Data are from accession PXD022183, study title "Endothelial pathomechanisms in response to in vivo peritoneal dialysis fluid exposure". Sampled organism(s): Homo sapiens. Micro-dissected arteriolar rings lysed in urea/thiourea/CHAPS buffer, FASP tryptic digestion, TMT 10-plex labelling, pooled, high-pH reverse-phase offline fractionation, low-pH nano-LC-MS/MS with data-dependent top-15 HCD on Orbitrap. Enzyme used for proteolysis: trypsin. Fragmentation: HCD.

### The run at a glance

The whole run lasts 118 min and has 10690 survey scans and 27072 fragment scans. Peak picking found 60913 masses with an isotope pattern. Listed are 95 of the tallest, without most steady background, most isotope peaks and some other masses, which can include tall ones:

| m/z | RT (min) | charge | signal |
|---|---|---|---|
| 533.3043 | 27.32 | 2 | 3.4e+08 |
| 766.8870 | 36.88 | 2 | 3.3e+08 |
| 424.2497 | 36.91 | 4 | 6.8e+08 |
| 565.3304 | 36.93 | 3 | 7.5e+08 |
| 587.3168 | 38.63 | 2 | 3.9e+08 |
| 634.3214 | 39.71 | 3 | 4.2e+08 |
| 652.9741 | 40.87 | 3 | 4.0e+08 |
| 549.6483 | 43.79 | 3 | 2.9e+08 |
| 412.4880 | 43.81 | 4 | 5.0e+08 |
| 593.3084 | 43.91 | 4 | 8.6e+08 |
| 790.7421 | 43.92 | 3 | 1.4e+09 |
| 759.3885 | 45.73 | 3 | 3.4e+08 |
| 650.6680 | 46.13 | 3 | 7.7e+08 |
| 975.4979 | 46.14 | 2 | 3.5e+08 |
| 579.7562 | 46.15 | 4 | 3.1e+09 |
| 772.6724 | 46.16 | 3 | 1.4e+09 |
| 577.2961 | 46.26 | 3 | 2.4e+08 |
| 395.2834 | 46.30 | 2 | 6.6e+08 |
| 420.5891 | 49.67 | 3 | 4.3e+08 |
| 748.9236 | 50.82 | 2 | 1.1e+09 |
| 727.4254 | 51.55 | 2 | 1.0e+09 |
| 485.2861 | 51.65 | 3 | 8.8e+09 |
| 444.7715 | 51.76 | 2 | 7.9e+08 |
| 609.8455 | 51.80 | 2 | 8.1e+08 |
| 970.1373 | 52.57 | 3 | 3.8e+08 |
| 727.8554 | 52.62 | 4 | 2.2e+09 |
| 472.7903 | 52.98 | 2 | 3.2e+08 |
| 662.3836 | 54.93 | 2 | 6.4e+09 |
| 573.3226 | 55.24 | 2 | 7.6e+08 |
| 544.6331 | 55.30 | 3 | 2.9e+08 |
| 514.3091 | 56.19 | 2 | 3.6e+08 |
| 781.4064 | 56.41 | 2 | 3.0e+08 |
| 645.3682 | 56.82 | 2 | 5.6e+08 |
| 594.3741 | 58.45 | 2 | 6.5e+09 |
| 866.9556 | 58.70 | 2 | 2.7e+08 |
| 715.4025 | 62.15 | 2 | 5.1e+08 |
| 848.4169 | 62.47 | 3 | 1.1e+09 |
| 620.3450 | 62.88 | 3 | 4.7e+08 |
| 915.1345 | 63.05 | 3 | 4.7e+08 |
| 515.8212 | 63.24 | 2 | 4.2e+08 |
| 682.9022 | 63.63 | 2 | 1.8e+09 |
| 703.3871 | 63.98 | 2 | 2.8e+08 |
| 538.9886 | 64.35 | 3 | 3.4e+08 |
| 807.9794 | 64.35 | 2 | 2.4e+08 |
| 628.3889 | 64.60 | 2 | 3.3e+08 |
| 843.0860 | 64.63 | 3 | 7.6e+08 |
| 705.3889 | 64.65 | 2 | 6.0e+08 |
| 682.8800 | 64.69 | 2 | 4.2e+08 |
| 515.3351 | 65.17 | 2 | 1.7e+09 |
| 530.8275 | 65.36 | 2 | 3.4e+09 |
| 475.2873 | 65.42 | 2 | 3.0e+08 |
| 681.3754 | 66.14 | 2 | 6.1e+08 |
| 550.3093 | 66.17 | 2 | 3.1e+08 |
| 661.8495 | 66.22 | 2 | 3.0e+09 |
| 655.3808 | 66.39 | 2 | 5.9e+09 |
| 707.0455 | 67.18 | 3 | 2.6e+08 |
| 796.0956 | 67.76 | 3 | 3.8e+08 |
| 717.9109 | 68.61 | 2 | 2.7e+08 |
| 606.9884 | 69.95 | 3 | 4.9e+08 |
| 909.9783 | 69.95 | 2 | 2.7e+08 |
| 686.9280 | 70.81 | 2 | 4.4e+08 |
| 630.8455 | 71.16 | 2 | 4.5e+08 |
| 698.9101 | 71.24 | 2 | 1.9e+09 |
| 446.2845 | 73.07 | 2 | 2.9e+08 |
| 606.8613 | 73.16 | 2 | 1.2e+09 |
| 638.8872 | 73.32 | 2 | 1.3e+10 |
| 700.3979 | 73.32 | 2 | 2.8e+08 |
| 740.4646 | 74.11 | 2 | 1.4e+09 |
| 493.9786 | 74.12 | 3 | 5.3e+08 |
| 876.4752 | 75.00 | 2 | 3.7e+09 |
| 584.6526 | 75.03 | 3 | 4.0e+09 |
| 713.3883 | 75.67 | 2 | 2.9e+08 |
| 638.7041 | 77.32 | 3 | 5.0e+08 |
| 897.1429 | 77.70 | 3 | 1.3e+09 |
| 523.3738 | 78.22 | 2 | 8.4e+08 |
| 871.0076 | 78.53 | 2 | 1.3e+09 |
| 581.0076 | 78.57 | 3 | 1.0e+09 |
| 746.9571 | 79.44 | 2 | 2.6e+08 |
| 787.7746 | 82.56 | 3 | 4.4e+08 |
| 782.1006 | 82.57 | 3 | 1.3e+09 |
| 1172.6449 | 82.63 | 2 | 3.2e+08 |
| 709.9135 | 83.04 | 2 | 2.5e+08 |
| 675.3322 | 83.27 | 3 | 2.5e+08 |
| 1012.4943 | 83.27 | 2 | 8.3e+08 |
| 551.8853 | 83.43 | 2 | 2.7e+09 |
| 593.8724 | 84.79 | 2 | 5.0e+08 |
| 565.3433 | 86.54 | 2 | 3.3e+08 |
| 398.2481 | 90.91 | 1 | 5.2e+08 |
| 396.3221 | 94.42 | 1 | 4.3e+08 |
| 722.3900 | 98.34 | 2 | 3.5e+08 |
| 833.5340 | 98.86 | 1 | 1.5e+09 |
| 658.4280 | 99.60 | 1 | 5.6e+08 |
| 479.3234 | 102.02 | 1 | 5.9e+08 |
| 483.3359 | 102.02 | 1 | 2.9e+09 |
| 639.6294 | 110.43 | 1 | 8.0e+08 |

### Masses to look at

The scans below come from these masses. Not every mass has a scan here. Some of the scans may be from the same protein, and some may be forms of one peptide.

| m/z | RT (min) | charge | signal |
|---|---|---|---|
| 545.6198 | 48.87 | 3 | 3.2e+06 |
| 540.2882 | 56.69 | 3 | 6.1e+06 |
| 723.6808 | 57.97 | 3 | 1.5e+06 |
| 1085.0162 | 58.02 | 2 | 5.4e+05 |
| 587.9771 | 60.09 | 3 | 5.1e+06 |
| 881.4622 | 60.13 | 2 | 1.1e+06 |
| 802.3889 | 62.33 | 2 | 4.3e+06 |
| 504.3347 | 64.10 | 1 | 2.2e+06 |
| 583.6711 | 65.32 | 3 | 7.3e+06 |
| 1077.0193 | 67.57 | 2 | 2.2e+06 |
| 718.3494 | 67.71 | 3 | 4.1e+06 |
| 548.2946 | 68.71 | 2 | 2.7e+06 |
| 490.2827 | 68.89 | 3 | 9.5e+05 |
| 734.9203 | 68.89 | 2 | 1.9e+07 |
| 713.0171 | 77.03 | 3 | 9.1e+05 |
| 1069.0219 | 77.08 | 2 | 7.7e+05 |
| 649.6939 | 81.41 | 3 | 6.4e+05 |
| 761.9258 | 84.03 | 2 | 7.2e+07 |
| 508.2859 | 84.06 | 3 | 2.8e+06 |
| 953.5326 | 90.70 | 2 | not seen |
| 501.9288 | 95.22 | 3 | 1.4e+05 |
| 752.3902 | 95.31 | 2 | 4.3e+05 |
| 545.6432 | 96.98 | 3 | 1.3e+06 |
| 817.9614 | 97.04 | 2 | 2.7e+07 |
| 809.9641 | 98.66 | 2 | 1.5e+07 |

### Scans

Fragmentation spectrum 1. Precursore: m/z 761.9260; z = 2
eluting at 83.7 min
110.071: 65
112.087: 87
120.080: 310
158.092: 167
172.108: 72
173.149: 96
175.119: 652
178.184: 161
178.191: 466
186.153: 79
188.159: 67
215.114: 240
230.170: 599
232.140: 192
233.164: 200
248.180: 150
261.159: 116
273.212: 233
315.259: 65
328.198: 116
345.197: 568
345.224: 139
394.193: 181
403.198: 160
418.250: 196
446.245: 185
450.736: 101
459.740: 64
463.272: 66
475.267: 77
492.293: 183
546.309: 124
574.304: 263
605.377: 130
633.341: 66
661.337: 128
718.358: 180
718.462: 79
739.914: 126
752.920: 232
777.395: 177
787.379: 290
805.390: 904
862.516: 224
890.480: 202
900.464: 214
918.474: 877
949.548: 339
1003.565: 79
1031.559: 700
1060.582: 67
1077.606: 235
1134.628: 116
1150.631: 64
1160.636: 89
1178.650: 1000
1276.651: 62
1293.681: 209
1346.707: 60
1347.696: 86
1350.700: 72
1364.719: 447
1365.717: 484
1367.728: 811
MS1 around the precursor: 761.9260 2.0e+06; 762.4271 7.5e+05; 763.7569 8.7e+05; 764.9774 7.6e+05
Sequences that fit: {"[TMT6plex]-DTQSGSLLFIGR": "99%"}
Matched peaks: 175.12 y1, 232.14 y2, 345.22 y3, 492.29 y4, 605.38 y5, 718.46 y6, 862.52 y8, 949.55 y9, 1077.61 y10, 1178.65 y11, 345.20 b1, 446.25 b2, 574.30 b3, 661.34 b4, 718.36 b5, 805.39 b6, 918.47 b7, 1031.56 b8, 158.09 y1-NH3, 215.11 y2-NH3, 328.20 y3-NH3, 475.27 y4-NH3, 1060.58 y10-NH3, 787.38 b6-H2O, 900.46 b7-H2O, 418.25 a2, 546.31 a3, 633.34 a4, 777.40 a6, 890.48 a7, 1003.57 a8, 752.92 precursor-H2O²⁺, 233.16 internal LF-CO, 261.16 internal LF, 112.09 Imm-R-NH3, 120.08 Imm-F, 230.17 tag ion

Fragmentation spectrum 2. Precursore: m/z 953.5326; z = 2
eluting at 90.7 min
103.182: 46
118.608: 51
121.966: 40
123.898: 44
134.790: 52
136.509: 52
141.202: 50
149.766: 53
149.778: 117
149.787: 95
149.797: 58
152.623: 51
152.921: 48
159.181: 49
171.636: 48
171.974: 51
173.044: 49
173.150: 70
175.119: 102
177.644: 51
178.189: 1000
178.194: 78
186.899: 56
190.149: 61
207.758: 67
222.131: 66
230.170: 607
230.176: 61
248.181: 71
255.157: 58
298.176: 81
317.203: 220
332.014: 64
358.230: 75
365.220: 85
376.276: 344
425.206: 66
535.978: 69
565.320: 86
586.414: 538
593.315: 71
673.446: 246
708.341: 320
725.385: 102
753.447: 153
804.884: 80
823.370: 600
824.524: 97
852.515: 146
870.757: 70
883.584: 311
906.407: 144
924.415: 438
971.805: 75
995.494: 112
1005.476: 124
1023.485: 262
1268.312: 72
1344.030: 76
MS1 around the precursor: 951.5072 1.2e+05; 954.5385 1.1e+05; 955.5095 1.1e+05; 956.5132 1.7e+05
Sequences that fit: {"[TMT6plex]-SFEDDTVPLSPLK[TMT6plex]": "99%"}
Matched peaks: 376.28 y1, 586.41 y3, 673.45 y4, 883.58 y6, 317.20 b1, 593.32 b3, 708.34 b4, 823.37 b5, 924.42 b6, 1023.49 b7, 906.41 b6-H2O, 1005.48 b7-H2O, 565.32 a3, 995.49 a7, 298.18 internal TVP, 230.17 tag ion

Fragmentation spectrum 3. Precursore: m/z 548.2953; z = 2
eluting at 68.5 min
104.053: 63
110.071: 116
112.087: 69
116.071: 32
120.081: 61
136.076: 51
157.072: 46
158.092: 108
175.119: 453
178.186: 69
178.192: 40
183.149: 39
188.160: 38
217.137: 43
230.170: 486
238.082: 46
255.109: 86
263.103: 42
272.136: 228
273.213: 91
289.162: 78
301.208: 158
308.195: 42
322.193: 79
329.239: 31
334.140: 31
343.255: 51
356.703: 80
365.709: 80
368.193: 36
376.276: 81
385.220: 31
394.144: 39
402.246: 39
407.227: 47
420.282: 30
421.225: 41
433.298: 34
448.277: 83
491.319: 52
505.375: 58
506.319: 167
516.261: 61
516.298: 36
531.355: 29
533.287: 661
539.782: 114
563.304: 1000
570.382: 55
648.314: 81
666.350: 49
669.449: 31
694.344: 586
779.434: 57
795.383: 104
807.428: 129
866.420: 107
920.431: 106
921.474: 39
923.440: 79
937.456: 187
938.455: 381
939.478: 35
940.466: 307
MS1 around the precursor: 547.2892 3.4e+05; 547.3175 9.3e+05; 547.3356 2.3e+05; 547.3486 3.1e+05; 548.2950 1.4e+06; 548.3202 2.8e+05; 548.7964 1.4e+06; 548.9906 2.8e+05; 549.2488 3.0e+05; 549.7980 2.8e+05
Sequences that fit: {"[TMT6plex]-AFDMINR": "99%"}
Matched peaks: 175.12 y1, 289.16 y2, 402.25 y3, 533.29 y4, 648.31 y5, 795.38 y6, 301.21 b1, 448.28 b2, 563.30 b3, 694.34 b4, 807.43 b5, 921.47 b6, 158.09 y1-NH3, 272.14 y2-NH3, 385.22 y3-NH3, 516.26 y4-NH3, 273.21 a1, 420.28 a2, 666.35 a4, 779.43 a5, 539.78 precursor-NH3²⁺, 263.10 internal FD, 394.14 internal FDM, 104.05 Imm-M, 112.09 Imm-R-NH3, 120.08 Imm-F, 230.17 tag ion

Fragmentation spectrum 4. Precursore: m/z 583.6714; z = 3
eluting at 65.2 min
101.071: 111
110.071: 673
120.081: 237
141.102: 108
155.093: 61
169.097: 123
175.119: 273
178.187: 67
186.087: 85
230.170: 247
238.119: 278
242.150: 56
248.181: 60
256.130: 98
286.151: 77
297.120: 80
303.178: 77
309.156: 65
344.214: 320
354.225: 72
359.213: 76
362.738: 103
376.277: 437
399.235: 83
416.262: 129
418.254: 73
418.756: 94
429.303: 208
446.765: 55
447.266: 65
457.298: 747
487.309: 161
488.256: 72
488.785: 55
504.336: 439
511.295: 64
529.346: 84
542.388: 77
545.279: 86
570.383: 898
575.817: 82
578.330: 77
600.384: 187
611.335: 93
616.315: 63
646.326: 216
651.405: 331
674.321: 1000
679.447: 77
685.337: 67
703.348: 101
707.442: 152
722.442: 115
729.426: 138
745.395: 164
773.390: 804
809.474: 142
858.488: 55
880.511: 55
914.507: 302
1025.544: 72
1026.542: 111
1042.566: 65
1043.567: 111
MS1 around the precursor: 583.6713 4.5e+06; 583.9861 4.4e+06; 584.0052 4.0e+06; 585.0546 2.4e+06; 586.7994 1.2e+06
Sequences that fit: {"[TMT6plex]-NILHQGQEAILQR": "99%"}
Matched peaks: 175.12 y1, 303.18 y2, 416.26 y3, 529.35 y4, 600.38 y5, 729.43 y6, 914.51 y8, 1042.57 y9, 344.21 b1, 457.30 b2, 570.38 b3, 707.44 b4, 354.23 b4²⁺, 418.25 b5²⁺, 446.77 b6²⁺, 286.15 y2-NH3, 399.24 y3-NH3, 1025.54 y9-NH3, 429.30 a2, 542.39 a3, 679.45 a4, 186.09 internal QG, 242.15 internal LQ, 101.07 Imm-Q, 110.07 Imm-H, 230.17 tag ion
Likely also present: [TMT6plex]-EEGEVPASAFQK[TMT6plex] (3+), giving 376.28 y1, 488.26 b2, 504.34 y2, 545.28 b3, 651.41 y3, 674.32 b4, 722.44 y4, 773.39 b5, 809.47 y5, 880.51 y6

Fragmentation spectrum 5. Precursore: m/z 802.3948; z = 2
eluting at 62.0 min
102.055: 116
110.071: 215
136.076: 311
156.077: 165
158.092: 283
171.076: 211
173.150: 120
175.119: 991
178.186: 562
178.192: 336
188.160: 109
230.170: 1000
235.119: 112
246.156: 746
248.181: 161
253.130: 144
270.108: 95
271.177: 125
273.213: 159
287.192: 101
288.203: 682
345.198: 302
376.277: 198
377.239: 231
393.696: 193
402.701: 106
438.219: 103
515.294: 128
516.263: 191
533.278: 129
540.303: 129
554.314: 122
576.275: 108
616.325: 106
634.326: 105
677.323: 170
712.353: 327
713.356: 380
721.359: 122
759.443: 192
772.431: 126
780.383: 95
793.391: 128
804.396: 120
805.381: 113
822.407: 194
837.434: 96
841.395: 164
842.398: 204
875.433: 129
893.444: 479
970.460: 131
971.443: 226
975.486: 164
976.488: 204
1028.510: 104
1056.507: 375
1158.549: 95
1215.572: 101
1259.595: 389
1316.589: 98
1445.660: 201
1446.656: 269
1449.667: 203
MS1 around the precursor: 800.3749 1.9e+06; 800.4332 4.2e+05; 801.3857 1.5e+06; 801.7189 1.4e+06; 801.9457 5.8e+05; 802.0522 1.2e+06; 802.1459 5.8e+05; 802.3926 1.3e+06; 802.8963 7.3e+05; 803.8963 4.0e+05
Sequences that fit: {"[TMT6plex]-DTSTSTAYMELR": "99%"}
Matched peaks: 175.12 y1, 288.20 y2, 970.46 y8, 1158.55 y10, 1259.60 y11, 345.20 b1, 533.28 b3, 634.33 b4, 721.36 b5, 822.41 b6, 893.44 b7, 1056.51 b8, 1316.59 b10, 158.09 y1-NH3, 271.18 y2-NH3, 804.40 b6-H2O, 875.43 b7-H2O, 1028.51 a8, 793.39 precursor-H2O²⁺, 102.06 Imm-E, 136.08 Imm-Y, 230.17 tag ion

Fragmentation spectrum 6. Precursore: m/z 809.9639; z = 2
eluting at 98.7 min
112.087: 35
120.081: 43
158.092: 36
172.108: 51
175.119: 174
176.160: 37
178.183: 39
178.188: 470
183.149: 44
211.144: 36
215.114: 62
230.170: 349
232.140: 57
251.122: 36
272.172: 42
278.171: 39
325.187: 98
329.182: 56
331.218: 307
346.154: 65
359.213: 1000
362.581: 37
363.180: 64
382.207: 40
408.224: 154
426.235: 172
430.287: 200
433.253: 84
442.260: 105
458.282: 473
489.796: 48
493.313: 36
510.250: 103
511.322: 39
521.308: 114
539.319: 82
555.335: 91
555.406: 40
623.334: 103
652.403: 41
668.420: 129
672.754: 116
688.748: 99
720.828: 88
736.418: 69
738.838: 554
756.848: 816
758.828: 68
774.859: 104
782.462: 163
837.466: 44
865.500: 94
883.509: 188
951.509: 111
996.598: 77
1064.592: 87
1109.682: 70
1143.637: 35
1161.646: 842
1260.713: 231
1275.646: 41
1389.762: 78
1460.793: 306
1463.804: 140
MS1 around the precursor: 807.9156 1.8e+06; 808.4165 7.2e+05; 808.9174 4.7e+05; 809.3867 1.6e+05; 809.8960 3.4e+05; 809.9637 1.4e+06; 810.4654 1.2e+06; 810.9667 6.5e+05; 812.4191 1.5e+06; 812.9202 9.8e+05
Sequences that fit: {"[TMT6plex]-EVPLNTIIFMGR": "99%"}
Matched peaks: 175.12 y1, 232.14 y2, 363.18 y3, 510.25 y4, 623.33 y5, 736.42 y6, 837.47 y7, 951.51 y8, 1064.59 y9, 1161.65 y10, 1260.71 y11, 359.21 b1, 458.28 b2, 555.34 b3, 668.42 b4, 782.46 b5, 883.51 b6, 996.60 b7, 1109.68 b8, 158.09 y1-NH3, 215.11 y2-NH3, 346.15 y3-NH3, 1143.64 y10-H2O, 865.50 b6-H2O, 331.22 a1, 430.29 a2, 183.15 internal PL-CO, 211.14 internal PL, 325.19 internal PLN, 329.18 internal LNT, 426.24 internal PLNT, 539.32 internal PLNTI, 652.40 internal PLNTII, 112.09 Imm-R-NH3, 120.08 Imm-F, 230.17 tag ion

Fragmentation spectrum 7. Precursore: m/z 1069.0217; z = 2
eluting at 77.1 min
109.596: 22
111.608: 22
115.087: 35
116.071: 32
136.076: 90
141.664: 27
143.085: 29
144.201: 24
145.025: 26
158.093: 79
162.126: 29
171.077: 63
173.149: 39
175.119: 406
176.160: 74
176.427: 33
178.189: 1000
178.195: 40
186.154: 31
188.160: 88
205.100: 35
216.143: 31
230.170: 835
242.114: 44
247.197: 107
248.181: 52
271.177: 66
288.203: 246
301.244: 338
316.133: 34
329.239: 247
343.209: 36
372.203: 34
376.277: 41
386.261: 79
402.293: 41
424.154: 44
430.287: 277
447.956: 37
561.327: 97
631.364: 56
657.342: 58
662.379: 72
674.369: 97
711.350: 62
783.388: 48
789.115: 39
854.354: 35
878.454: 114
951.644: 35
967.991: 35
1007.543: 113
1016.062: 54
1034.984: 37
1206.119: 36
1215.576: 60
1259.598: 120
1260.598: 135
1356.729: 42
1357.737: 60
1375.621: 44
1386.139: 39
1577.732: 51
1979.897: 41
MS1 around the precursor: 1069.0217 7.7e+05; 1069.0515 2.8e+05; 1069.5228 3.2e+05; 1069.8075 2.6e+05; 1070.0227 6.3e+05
Relative to scan 5, this peptide measures about 533.25 Da heavier. Shared peaks include that scan's y1, y2 and y11. Shifted by that mass: that scan's b1 to 878.45 (b6 here).
Sequences that fit: {"[TMT6plex]-VTMTTDTSTSTAYMELR": "99%"}
Matched peaks: 175.12 y1, 288.20 y2, 711.35 y5, 1259.60 y11, 329.24 b1, 430.29 b2, 561.33 b3, 662.38 b4, 878.45 b6, 158.09 y1-NH3, 271.18 y2-NH3, 301.24 a1, 402.29 a2, 424.15 internal YME, 136.08 Imm-Y, 230.17 tag ion, 1260.60 y11 isotope

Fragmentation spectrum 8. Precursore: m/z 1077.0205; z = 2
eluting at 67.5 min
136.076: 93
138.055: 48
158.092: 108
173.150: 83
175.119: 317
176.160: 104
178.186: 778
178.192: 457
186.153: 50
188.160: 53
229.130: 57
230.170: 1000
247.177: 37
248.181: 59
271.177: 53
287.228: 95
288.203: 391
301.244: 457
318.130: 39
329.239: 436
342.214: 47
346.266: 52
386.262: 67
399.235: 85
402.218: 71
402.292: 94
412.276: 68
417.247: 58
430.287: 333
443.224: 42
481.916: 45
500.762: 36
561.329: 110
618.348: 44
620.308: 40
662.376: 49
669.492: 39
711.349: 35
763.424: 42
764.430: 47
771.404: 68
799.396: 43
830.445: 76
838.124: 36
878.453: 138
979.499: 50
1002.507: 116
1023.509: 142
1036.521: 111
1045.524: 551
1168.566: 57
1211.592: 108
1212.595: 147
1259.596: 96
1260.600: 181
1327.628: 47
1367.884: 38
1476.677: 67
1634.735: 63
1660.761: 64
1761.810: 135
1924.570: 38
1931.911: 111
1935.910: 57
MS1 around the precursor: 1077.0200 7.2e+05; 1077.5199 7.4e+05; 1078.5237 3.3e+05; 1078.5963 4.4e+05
Against scan 7, this peptide measures about 16.00 Da heavier. The peaks in common include scan 7's b1, b2, b3, b4, b6, y1 and y2.
Sequences that fit: {"[TMT6plex]-VTMTTDTSTSTAYM[Oxidation]ELR": "99%"}
Matched peaks: 175.12 y1, 288.20 y2, 417.25 y3, 329.24 b1, 430.29 b2, 561.33 b3, 662.38 b4, 763.42 b5, 878.45 b6, 979.50 b7, 158.09 y1-NH3, 271.18 y2-NH3, 399.24 y3-H2O, 1023.51 y9-CH4SO, 1211.59 y11-CH4SO, 412.28 b2-H2O, 301.24 a1, 402.29 a2, 318.13 internal TTD, 136.08 Imm-Y, 230.17 tag ion, 1212.60 y11-CH4SO isotope

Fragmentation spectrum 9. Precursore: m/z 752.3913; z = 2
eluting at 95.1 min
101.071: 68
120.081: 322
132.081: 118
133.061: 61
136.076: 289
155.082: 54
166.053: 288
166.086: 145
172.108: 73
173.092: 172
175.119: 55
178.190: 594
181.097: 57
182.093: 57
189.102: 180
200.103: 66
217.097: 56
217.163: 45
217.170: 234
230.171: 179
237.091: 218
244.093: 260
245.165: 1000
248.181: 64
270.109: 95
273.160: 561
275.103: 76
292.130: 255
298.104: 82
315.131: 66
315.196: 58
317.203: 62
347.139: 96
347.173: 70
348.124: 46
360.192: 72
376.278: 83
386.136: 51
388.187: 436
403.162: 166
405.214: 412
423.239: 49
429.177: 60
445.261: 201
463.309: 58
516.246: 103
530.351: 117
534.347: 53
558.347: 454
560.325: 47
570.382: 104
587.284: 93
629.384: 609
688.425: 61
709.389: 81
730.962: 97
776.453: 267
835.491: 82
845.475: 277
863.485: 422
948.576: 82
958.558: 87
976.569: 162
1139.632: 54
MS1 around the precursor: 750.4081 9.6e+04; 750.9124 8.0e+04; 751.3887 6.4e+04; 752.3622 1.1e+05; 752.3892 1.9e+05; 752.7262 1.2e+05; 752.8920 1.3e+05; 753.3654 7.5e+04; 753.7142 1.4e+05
Sequences that fit: {"[TMT6plex]-SAGLAFSLYQAM[Oxidation]": "99%"}
Matched peaks: 166.05 y1, 237.09 y2, 317.20 b1, 445.26 b3, 558.35 b4, 629.38 b5, 776.45 b6, 863.49 b7, 976.57 b8, 1139.63 b9, 173.09 y2-CH4SO, 347.14 y3-H2O, 348.12 y3-NH3, 845.48 b7-H2O, 958.56 b8-H2O, 530.35 a4, 835.49 a7, 948.58 a8, 405.21 internal LYQ, 101.07 Imm-Q, 120.08 Imm-F, 136.08 Imm-Y, 230.17 tag ion

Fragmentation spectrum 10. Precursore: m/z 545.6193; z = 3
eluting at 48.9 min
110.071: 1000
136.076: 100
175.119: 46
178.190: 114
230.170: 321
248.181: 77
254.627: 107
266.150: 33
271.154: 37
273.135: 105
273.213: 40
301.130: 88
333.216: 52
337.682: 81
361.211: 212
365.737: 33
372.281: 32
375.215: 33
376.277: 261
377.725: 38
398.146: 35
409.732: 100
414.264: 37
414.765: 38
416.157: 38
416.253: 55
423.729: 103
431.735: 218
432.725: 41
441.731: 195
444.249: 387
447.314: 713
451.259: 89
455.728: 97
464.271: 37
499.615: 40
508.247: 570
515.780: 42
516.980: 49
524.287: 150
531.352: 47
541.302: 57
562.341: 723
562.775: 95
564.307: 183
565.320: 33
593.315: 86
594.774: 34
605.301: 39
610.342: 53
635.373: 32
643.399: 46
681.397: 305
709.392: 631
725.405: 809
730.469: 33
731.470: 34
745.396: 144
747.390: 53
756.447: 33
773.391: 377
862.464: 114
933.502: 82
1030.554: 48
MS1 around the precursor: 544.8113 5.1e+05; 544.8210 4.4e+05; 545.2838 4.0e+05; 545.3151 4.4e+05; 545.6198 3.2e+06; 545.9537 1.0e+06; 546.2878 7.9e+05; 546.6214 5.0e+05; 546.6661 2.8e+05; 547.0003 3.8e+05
Sequences that fit: {"[TMT6plex]-MM[Oxidation]PPAHYDAK[TMT6plex]": "98%"}
Matched peaks: 376.28 y1, 447.31 y2, 562.34 y3, 725.41 y4, 862.46 y5, 431.74 y5²⁺, 933.50 y6, 1030.55 y7, 515.78 y7²⁺, 564.31 y8²⁺, 361.21 b1, 508.25 b2, 605.30 b3, 773.39 b5, 455.73 b6²⁺, 594.77 b8²⁺, 444.25 b2-CH4SO, 541.30 b3-CH4SO, 709.39 b5-CH4SO, 333.22 a1, 745.40 a5, 524.29 precursor-CH4SO³⁺, 266.15 internal PPA, 273.14 internal HY-CO, 301.13 internal HY, 416.16 internal HYD, 110.07 Imm-H, 136.08 Imm-Y, 230.17 tag ion

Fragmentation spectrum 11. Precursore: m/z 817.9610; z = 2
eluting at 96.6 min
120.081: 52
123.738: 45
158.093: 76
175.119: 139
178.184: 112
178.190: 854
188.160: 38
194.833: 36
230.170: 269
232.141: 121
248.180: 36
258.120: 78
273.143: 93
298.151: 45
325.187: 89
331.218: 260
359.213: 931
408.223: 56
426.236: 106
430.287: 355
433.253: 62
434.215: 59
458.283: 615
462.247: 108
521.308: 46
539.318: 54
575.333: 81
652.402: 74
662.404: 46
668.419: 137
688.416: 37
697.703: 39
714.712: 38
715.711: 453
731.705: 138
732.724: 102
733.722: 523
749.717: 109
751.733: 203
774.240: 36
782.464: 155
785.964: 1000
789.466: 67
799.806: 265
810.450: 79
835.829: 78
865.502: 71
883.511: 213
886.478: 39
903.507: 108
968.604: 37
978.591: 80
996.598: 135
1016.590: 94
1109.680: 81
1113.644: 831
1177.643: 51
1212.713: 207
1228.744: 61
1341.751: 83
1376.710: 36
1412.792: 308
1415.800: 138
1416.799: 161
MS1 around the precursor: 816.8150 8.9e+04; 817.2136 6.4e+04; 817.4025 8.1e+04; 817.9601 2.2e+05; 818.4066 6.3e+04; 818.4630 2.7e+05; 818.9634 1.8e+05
Compared with scan 6, the neutral mass is about 15.99 Da heavier. Shared peaks include scan 6's b2, b4, b5, b6, b7, b8, y1 and y2. Shifted by that mass: scan 6's y10 to 1177.64.
Sequences that fit: {"[TMT6plex]-EVPLNTIIFM[Oxidation]GR": "99%"}
Matched peaks: 175.12 y1, 232.14 y2, 1177.64 y10, 359.21 b1, 458.28 b2, 668.42 b4, 782.46 b5, 883.51 b6, 996.60 b7, 1109.68 b8, 158.09 y1-NH3, 462.25 y4-CH4SO, 575.33 y5-CH4SO, 688.42 y6-CH4SO, 789.47 y7-CH4SO, 903.51 y8-CH4SO, 1016.59 y9-CH4SO, 1113.64 y10-CH4SO, 1212.71 y11-CH4SO, 865.50 b6-H2O, 978.59 b7-H2O, 331.22 a1, 430.29 a2, 968.60 a7, 785.96 precursor-CH4SO²⁺, 325.19 internal PLN, 426.24 internal PLNT, 539.32 internal PLNTI, 652.40 internal PLNTII, 120.08 Imm-F, 230.17 tag ion

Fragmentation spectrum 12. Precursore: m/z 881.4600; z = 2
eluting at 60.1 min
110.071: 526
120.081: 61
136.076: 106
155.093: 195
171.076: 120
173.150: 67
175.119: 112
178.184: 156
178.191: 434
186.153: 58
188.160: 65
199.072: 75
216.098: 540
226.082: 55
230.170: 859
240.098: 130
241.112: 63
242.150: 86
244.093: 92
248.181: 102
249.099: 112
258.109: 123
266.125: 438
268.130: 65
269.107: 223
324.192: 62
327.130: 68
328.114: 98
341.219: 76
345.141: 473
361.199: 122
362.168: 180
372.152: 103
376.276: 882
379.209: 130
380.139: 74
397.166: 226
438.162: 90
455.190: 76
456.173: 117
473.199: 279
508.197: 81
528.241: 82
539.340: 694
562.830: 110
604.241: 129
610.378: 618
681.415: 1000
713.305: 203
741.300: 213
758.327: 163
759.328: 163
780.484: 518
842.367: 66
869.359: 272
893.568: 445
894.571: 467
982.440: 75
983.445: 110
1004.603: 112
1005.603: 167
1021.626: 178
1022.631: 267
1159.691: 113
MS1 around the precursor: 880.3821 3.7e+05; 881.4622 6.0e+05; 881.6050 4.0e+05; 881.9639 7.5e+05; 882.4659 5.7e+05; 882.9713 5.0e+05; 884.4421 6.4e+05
Sequences that fit: {"TNEQMHQLVAAYK[TMT6plex]": "99%"}
Matched peaks: 376.28 y1, 539.34 y2, 610.38 y3, 681.42 y4, 780.48 y5, 893.57 y6, 1021.63 y7, 216.10 b2, 345.14 b3, 473.20 b4, 604.24 b5, 741.30 b6, 869.36 b7, 982.44 b8, 1004.60 y7-NH3, 199.07 b2-NH3, 327.13 b3-H2O, 328.11 b3-NH3, 455.19 b4-H2O, 456.17 b4-NH3, 713.31 a6, 226.08 internal NE-H2O, 240.10 internal EQ-H2O, 241.11 internal MH-CO, 242.15 internal QL, 244.09 internal NE, 258.11 internal EQ, 266.13 internal HQ, 269.11 internal MH, 341.22 internal QLV, 372.15 internal NEQ, 379.21 internal HQL, 397.17 internal QMH, 110.07 Imm-H, 136.08 Imm-Y, 230.17 tag ion, 894.57 y6 isotope

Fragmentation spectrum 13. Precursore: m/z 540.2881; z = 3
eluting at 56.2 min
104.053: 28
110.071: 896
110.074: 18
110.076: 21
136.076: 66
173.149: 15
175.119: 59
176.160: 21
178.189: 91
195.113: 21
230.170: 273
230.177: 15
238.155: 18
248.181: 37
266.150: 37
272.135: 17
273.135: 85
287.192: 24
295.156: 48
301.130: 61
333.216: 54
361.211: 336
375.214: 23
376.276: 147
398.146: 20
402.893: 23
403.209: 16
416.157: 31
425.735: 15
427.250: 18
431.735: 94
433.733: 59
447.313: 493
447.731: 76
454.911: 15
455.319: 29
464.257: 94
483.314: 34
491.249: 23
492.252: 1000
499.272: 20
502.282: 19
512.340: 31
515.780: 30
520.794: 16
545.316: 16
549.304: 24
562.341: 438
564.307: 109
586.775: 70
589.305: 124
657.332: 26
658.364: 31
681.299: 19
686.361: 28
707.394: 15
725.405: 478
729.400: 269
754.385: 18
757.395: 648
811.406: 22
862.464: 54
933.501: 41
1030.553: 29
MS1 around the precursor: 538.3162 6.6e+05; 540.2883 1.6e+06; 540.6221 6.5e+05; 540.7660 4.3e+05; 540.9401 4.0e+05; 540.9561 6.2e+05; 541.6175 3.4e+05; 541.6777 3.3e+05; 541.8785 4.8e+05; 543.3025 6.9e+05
Against scan 10, this peptide measures about 15.99 Da lighter. The peaks in common include that scan's y3, y4, y5, y5²⁺, y6, y7, y7²⁺ and y8²⁺. Moved by the same mass, divided by the ion's charge: scan 10's b2 to 492.25, b3 to 589.31, b5 to 757.40, b6²⁺ to 447.73, b8²⁺ to 586.78.
Sequences that fit: {"[TMT6plex]-MMPPAHYDAK[TMT6plex]": "99%"}
Matched peaks: 376.28 y1, 447.31 y2, 562.34 y3, 725.41 y4, 862.46 y5, 431.74 y5²⁺, 933.50 y6, 1030.55 y7, 515.78 y7²⁺, 564.31 y8²⁺, 361.21 b1, 492.25 b2, 589.31 b3, 686.36 b4, 757.40 b5, 447.73 b6²⁺, 586.78 b8²⁺, 545.32 y3-NH3, 707.39 y4-H2O, 333.22 a1, 464.26 a2, 658.36 a4, 729.40 a5, 195.11 internal PP, 266.15 internal PPA, 273.14 internal HY-CO, 301.13 internal HY, 403.21 internal PPAH, 416.16 internal HYD, 681.30 internal PPAHYD, 104.05 Imm-M, 110.07 Imm-H, 136.08 Imm-Y, 230.17 tag ion

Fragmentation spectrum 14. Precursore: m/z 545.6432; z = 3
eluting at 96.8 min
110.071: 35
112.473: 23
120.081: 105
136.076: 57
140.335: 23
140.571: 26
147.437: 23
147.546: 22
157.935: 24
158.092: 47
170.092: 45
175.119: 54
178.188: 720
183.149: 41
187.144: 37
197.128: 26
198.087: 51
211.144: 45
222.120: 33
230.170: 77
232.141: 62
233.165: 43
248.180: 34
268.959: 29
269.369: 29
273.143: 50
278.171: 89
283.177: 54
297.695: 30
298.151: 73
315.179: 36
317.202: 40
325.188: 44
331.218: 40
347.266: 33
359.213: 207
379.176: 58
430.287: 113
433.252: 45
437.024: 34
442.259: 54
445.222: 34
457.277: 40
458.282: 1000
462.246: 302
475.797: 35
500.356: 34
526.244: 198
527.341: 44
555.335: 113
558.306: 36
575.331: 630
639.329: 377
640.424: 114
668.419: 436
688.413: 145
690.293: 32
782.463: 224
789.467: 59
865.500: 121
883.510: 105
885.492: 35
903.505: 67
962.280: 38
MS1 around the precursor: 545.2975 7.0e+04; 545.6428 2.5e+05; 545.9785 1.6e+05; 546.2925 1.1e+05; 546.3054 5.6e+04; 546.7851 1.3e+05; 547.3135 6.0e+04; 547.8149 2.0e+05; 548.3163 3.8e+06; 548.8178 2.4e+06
The same neutral mass as scan 11, at another charge and at about the same time. Shared peaks include scan 11's b1, b2, b4, b5, b6, y1 and y2.
Sequences that fit: {"[TMT6plex]-EVPLNTIIFM[Oxidation]GR": "99%"}
Matched peaks: 175.12 y1, 232.14 y2, 379.18 y3, 526.24 y4, 639.33 y5, 359.21 b1, 458.28 b2, 555.34 b3, 668.42 b4, 782.46 b5, 883.51 b6, 158.09 y1-NH3, 315.18 y3-CH4SO, 462.25 y4-CH4SO, 575.33 y5-CH4SO, 688.41 y6-CH4SO, 789.47 y7-CH4SO, 903.51 y8-CH4SO, 865.50 b6-H2O, 331.22 a1, 430.29 a2, 527.34 a3, 640.42 a4, 183.15 internal PL-CO, 197.13 internal VP, 211.14 internal PL, 325.19 internal PLN, 120.08 Imm-F, 230.17 tag ion

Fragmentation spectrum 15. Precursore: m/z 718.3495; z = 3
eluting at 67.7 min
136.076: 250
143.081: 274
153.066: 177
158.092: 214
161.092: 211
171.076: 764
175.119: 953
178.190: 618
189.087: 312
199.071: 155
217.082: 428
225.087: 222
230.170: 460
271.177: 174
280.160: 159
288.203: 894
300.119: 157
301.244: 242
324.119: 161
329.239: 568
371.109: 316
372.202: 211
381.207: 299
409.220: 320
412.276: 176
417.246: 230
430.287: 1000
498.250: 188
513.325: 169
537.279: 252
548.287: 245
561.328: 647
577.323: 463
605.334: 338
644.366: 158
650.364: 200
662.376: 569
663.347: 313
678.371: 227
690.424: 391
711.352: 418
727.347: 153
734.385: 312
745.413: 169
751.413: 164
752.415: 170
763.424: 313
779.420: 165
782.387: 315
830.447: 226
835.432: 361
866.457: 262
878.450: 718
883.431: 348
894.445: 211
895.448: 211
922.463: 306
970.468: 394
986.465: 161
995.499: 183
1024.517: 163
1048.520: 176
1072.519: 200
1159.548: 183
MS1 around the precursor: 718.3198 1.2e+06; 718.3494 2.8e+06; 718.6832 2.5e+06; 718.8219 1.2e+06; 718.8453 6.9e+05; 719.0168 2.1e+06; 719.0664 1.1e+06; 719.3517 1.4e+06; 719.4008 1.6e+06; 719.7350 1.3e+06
The same neutral mass as scan 8, at another charge and at about the same time. A modification may sit on another residue here, which would move the fragments between the two sites. The peaks in common include that scan's b1, b2, y1, y2 and y3.
Sequences that fit: {"[TMT6plex]-VTM[Oxidation]TTDTSTSTAYMELR": "98%"}
Matched peaks: 175.12 y1, 288.20 y2, 417.25 y3, 548.29 y4, 711.35 y5, 782.39 y6, 883.43 y7, 970.47 y8, 329.24 b1, 430.29 b2, 577.32 b3, 678.37 b4, 779.42 b5, 894.45 b6, 995.50 b7, 158.09 y1-NH3, 271.18 y2-NH3, 412.28 b2-H2O, 513.33 b3-CH4SO, 830.45 b6-CH4SO, 301.24 a1, 136.08 Imm-Y, 230.17 tag ion, 895.45 b6 isotope

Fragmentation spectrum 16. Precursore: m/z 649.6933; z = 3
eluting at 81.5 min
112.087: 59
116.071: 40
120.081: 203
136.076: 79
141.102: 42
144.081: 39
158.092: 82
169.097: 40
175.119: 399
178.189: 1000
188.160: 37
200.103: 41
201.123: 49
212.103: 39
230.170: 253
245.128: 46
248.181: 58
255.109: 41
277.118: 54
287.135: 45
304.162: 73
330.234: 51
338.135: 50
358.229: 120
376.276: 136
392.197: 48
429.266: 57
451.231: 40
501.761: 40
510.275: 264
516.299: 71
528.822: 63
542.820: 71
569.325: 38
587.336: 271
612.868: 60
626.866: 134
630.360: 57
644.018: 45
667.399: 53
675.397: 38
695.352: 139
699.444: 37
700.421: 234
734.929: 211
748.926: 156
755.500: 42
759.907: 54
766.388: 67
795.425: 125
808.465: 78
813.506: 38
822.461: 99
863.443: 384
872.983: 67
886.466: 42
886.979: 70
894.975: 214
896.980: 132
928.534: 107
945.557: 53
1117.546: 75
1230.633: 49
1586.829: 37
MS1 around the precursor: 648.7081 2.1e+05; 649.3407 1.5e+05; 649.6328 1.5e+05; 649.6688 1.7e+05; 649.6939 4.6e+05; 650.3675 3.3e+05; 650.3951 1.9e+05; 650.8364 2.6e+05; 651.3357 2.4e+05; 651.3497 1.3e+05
Sequences that fit: {"[TMT6plex]-QASALIDRPAPFFER": "99%"}
Matched peaks: 175.12 y1, 304.16 y2, 451.23 y3, 695.35 y5, 766.39 y6, 863.44 y7, 510.28 y8²⁺, 759.91 y13²⁺, 795.43 y14²⁺, 358.23 b1, 429.27 b2, 516.30 b3, 587.34 b4, 700.42 b5, 813.51 b6, 928.53 b7, 542.82 b8²⁺, 626.87 b10²⁺, 675.40 b11²⁺, 748.93 b12²⁺, 822.46 b13²⁺, 886.98 b14²⁺, 158.09 y1-NH3, 287.14 y2-NH3, 501.76 y8-NH3²⁺, 1117.55 y9-NH3, 1230.63 y10-NH3, 569.33 b4-H2O, 330.23 a1, 644.02 precursor-NH3³⁺, 141.10 internal PA-CO, 169.10 internal PA, 245.13 internal PF, 277.12 internal FE, 392.20 internal PFF, 112.09 Imm-R-NH3, 120.08 Imm-F, 230.17 tag ion

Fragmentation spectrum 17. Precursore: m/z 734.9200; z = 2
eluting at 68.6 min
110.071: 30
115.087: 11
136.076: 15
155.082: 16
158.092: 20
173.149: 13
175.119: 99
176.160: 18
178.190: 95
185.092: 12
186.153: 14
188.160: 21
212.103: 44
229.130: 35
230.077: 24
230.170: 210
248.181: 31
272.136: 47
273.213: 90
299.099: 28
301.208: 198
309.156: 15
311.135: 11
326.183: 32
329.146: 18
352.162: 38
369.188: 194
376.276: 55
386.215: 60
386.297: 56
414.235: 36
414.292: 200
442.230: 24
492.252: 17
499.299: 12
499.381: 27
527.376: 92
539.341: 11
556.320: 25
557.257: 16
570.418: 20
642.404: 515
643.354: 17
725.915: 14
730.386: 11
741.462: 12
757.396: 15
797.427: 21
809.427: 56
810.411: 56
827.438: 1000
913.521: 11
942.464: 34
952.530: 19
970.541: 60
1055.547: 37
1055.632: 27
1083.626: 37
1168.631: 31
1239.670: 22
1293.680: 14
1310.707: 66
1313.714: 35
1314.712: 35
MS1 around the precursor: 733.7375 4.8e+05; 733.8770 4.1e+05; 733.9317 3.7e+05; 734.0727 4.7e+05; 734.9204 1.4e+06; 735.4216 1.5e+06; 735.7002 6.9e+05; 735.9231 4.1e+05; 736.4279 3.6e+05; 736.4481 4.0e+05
Sequences that fit: {"[TMT6plex]-ALIDPSSGLPNR": "99%"}
Matched peaks: 175.12 y1, 386.22 y3, 499.30 y4, 556.32 y5, 643.35 y6, 730.39 y7, 827.44 y8, 942.46 y9, 1055.55 y10, 1168.63 y11, 301.21 b1, 414.29 b2, 527.38 b3, 642.40 b4, 913.52 b7, 970.54 b8, 1083.63 b9, 158.09 y1-NH3, 272.14 y2-NH3, 369.19 y3-NH3, 809.43 y8-H2O, 810.41 y8-NH3, 952.53 b8-H2O, 273.21 a1, 386.30 a2, 499.38 a3, 1055.63 a9, 725.92 precursor-H2O²⁺, 185.09 internal PS, 212.10 internal PN, 329.15 internal PSSG, 442.23 internal PSSGL, 230.17 tag ion

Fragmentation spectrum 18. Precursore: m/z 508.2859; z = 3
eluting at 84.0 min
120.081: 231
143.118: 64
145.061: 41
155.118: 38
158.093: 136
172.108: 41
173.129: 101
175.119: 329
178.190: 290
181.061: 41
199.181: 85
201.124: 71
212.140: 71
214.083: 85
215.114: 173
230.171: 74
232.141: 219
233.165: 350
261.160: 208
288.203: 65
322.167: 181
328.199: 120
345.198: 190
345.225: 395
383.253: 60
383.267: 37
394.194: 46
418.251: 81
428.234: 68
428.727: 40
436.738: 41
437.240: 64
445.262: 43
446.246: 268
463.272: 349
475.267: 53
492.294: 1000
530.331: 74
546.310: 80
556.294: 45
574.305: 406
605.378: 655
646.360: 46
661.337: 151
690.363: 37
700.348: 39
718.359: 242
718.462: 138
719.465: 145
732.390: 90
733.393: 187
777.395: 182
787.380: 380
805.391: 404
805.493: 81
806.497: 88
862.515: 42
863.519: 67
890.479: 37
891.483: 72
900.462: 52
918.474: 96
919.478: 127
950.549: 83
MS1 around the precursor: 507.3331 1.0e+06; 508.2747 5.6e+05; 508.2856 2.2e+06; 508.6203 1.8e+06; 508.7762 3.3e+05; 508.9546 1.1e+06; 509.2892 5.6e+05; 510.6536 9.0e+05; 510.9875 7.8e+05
Same neutral mass as scan 1, at another charge and at about the same time. Recurring here: that scan's b7, y1, y2, y3, y4, y5, y6 and y8.
Sequences that fit: {"[TMT6plex]-DTQSGSLLFIGR": "99%"}
Matched peaks: 175.12 y1, 232.14 y2, 345.23 y3, 492.29 y4, 605.38 y5, 718.46 y6, 805.49 y7, 862.52 y8, 345.20 b1, 446.25 b2, 574.31 b3, 661.34 b4, 718.36 b5, 805.39 b6, 918.47 b7, 158.09 y1-NH3, 215.11 y2-NH3, 328.20 y3-NH3, 475.27 y4-NH3, 428.23 b2-H2O, 556.29 b3-H2O, 700.35 b5-H2O, 787.38 b6-H2O, 900.46 b7-H2O, 418.25 a2, 546.31 a3, 690.36 a5, 777.40 a6, 890.48 a7, 145.06 internal SG, 173.13 internal SL-CO, 201.12 internal SL, 233.17 internal LF-CO, 261.16 internal LF, 120.08 Imm-F, 230.17 tag ion

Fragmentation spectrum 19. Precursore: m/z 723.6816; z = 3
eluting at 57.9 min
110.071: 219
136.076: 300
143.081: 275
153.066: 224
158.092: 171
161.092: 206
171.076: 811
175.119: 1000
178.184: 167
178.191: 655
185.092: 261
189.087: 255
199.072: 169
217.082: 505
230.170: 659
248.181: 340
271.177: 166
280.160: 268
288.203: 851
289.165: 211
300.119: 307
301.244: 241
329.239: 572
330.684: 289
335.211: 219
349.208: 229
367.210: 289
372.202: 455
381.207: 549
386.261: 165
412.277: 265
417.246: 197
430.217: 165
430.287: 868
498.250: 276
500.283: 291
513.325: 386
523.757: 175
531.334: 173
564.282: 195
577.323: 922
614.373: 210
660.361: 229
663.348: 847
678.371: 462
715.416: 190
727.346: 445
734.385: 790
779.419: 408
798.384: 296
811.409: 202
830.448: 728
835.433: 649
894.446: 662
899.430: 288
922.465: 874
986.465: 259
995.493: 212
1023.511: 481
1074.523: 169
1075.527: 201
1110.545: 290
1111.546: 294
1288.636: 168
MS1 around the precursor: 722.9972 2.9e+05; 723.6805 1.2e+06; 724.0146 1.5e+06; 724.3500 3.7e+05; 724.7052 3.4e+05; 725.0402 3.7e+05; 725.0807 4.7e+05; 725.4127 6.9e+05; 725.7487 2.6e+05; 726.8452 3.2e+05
Against scan 15, the neutral mass is about 16.00 Da heavier. Shared peaks include that scan's b3, b4, b5, b6, b7, y1, y2 and y3. Moved by the same mass: scan 15's y4 to 564.28, y5 to 727.35, y6 to 798.38, y7 to 899.43, y8 to 986.47.
Sequences that fit: {"[TMT6plex]-VTM[Oxidation]TTDTSTSTAYM[Oxidation]ELR": "99%"}
Matched peaks: 175.12 y1, 288.20 y2, 417.25 y3, 564.28 y4, 727.35 y5, 798.38 y6, 899.43 y7, 986.47 y8, 329.24 b1, 430.29 b2, 577.32 b3, 678.37 b4, 779.42 b5, 894.45 b6, 995.49 b7, 158.09 y1-NH3, 271.18 y2-NH3, 500.28 y4-CH4SO, 663.35 y5-CH4SO, 734.39 y6-CH4SO, 835.43 y7-CH4SO, 922.47 y8-CH4SO, 1023.51 y9-CH4SO, 1110.55 y10-CH4SO, 412.28 b2-H2O, 513.33 b3-CH4SO, 614.37 b4-CH4SO, 660.36 b4-H2O, 715.42 b5-CH4SO, 830.45 b6-CH4SO, 301.24 a1, 136.08 Imm-Y, 230.17 tag ion, 1111.55 y10-CH4SO isotope

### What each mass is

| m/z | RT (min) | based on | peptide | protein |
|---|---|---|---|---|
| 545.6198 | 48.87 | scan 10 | [TMT6plex]-MM[Oxidation]PPAHYDAK[TMT6plex] | ANXA6 |
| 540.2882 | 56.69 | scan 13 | [TMT6plex]-MMPPAHYDAK[TMT6plex] | ANXA6 |
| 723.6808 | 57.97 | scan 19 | [TMT6plex]-VTM[Oxidation]TTDTSTSTAYM[Oxidation]ELR | IGHV1-18 |
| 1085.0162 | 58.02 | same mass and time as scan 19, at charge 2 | [TMT6plex]-VTM[Oxidation]TTDTSTSTAYM[Oxidation]ELR | IGHV1-18 |
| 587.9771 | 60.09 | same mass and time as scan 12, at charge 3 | TNEQMHQLVAAYK[TMT6plex] | ANXA6 |
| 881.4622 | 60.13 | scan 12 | TNEQMHQLVAAYK[TMT6plex] | ANXA6 |
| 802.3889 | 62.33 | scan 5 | [TMT6plex]-DTSTSTAYMELR | IGHV1-18 |
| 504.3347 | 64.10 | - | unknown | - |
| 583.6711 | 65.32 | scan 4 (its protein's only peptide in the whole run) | [TMT6plex]-NILHQGQEAILQR | DCPS (rests on one peptide) |
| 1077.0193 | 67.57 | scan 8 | [TMT6plex]-VTMTTDTSTSTAYM[Oxidation]ELR | IGHV1-18 |
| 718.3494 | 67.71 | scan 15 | [TMT6plex]-VTM[Oxidation]TTDTSTSTAYMELR | IGHV1-18 |
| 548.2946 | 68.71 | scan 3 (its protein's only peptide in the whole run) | [TMT6plex]-AFDMINR | CPVL (rests on one peptide) |
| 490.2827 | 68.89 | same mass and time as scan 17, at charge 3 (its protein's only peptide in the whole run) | [TMT6plex]-ALIDPSSGLPNR | PSMF1 (rests on one peptide) |
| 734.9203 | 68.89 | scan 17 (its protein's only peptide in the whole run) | [TMT6plex]-ALIDPSSGLPNR | PSMF1 (rests on one peptide) |
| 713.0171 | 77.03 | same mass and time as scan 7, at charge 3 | [TMT6plex]-VTMTTDTSTSTAYMELR | IGHV1-18 |
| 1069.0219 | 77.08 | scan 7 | [TMT6plex]-VTMTTDTSTSTAYMELR | IGHV1-18 |
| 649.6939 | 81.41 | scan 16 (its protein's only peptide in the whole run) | [TMT6plex]-QASALIDRPAPFFER | EPB41L1 (rests on one peptide) |
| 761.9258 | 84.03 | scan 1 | [TMT6plex]-DTQSGSLLFIGR | SERPINH1 |
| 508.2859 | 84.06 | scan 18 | [TMT6plex]-DTQSGSLLFIGR | SERPINH1 |
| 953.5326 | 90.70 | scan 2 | [TMT6plex]-SFEDDTVPLSPLK[TMT6plex] | ADD3 |
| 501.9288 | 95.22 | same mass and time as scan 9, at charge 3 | [TMT6plex]-SAGLAFSLYQAM[Oxidation] | SERPINH1 |
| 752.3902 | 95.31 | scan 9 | [TMT6plex]-SAGLAFSLYQAM[Oxidation] | SERPINH1 |
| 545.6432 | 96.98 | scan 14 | [TMT6plex]-EVPLNTIIFM[Oxidation]GR | SERPINC1 |
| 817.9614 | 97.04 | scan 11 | [TMT6plex]-EVPLNTIIFM[Oxidation]GR | SERPINC1 |
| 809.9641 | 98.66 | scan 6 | [TMT6plex]-EVPLNTIIFMGR | SERPINC1 |

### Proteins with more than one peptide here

- Scans 1, 9 and 18: 2 peptides of Serpin H1 (SERPINH1, P50454). These scans cover residues 47-58 and 394-405 of its 418 residues.
- Scans 5, 7, 8, 15 and 19: 2 peptides of Immunoglobulin heavy variable 1-18 (IGHV1-18, A0A0C4DH31). These scans cover residues 87-103 of its 117 residues.
- Scans 10, 12 and 13: 2 peptides of Annexin A6 (ANXA6, P08133). These scans cover residues 123-135 and 433-442 of its 673 residues.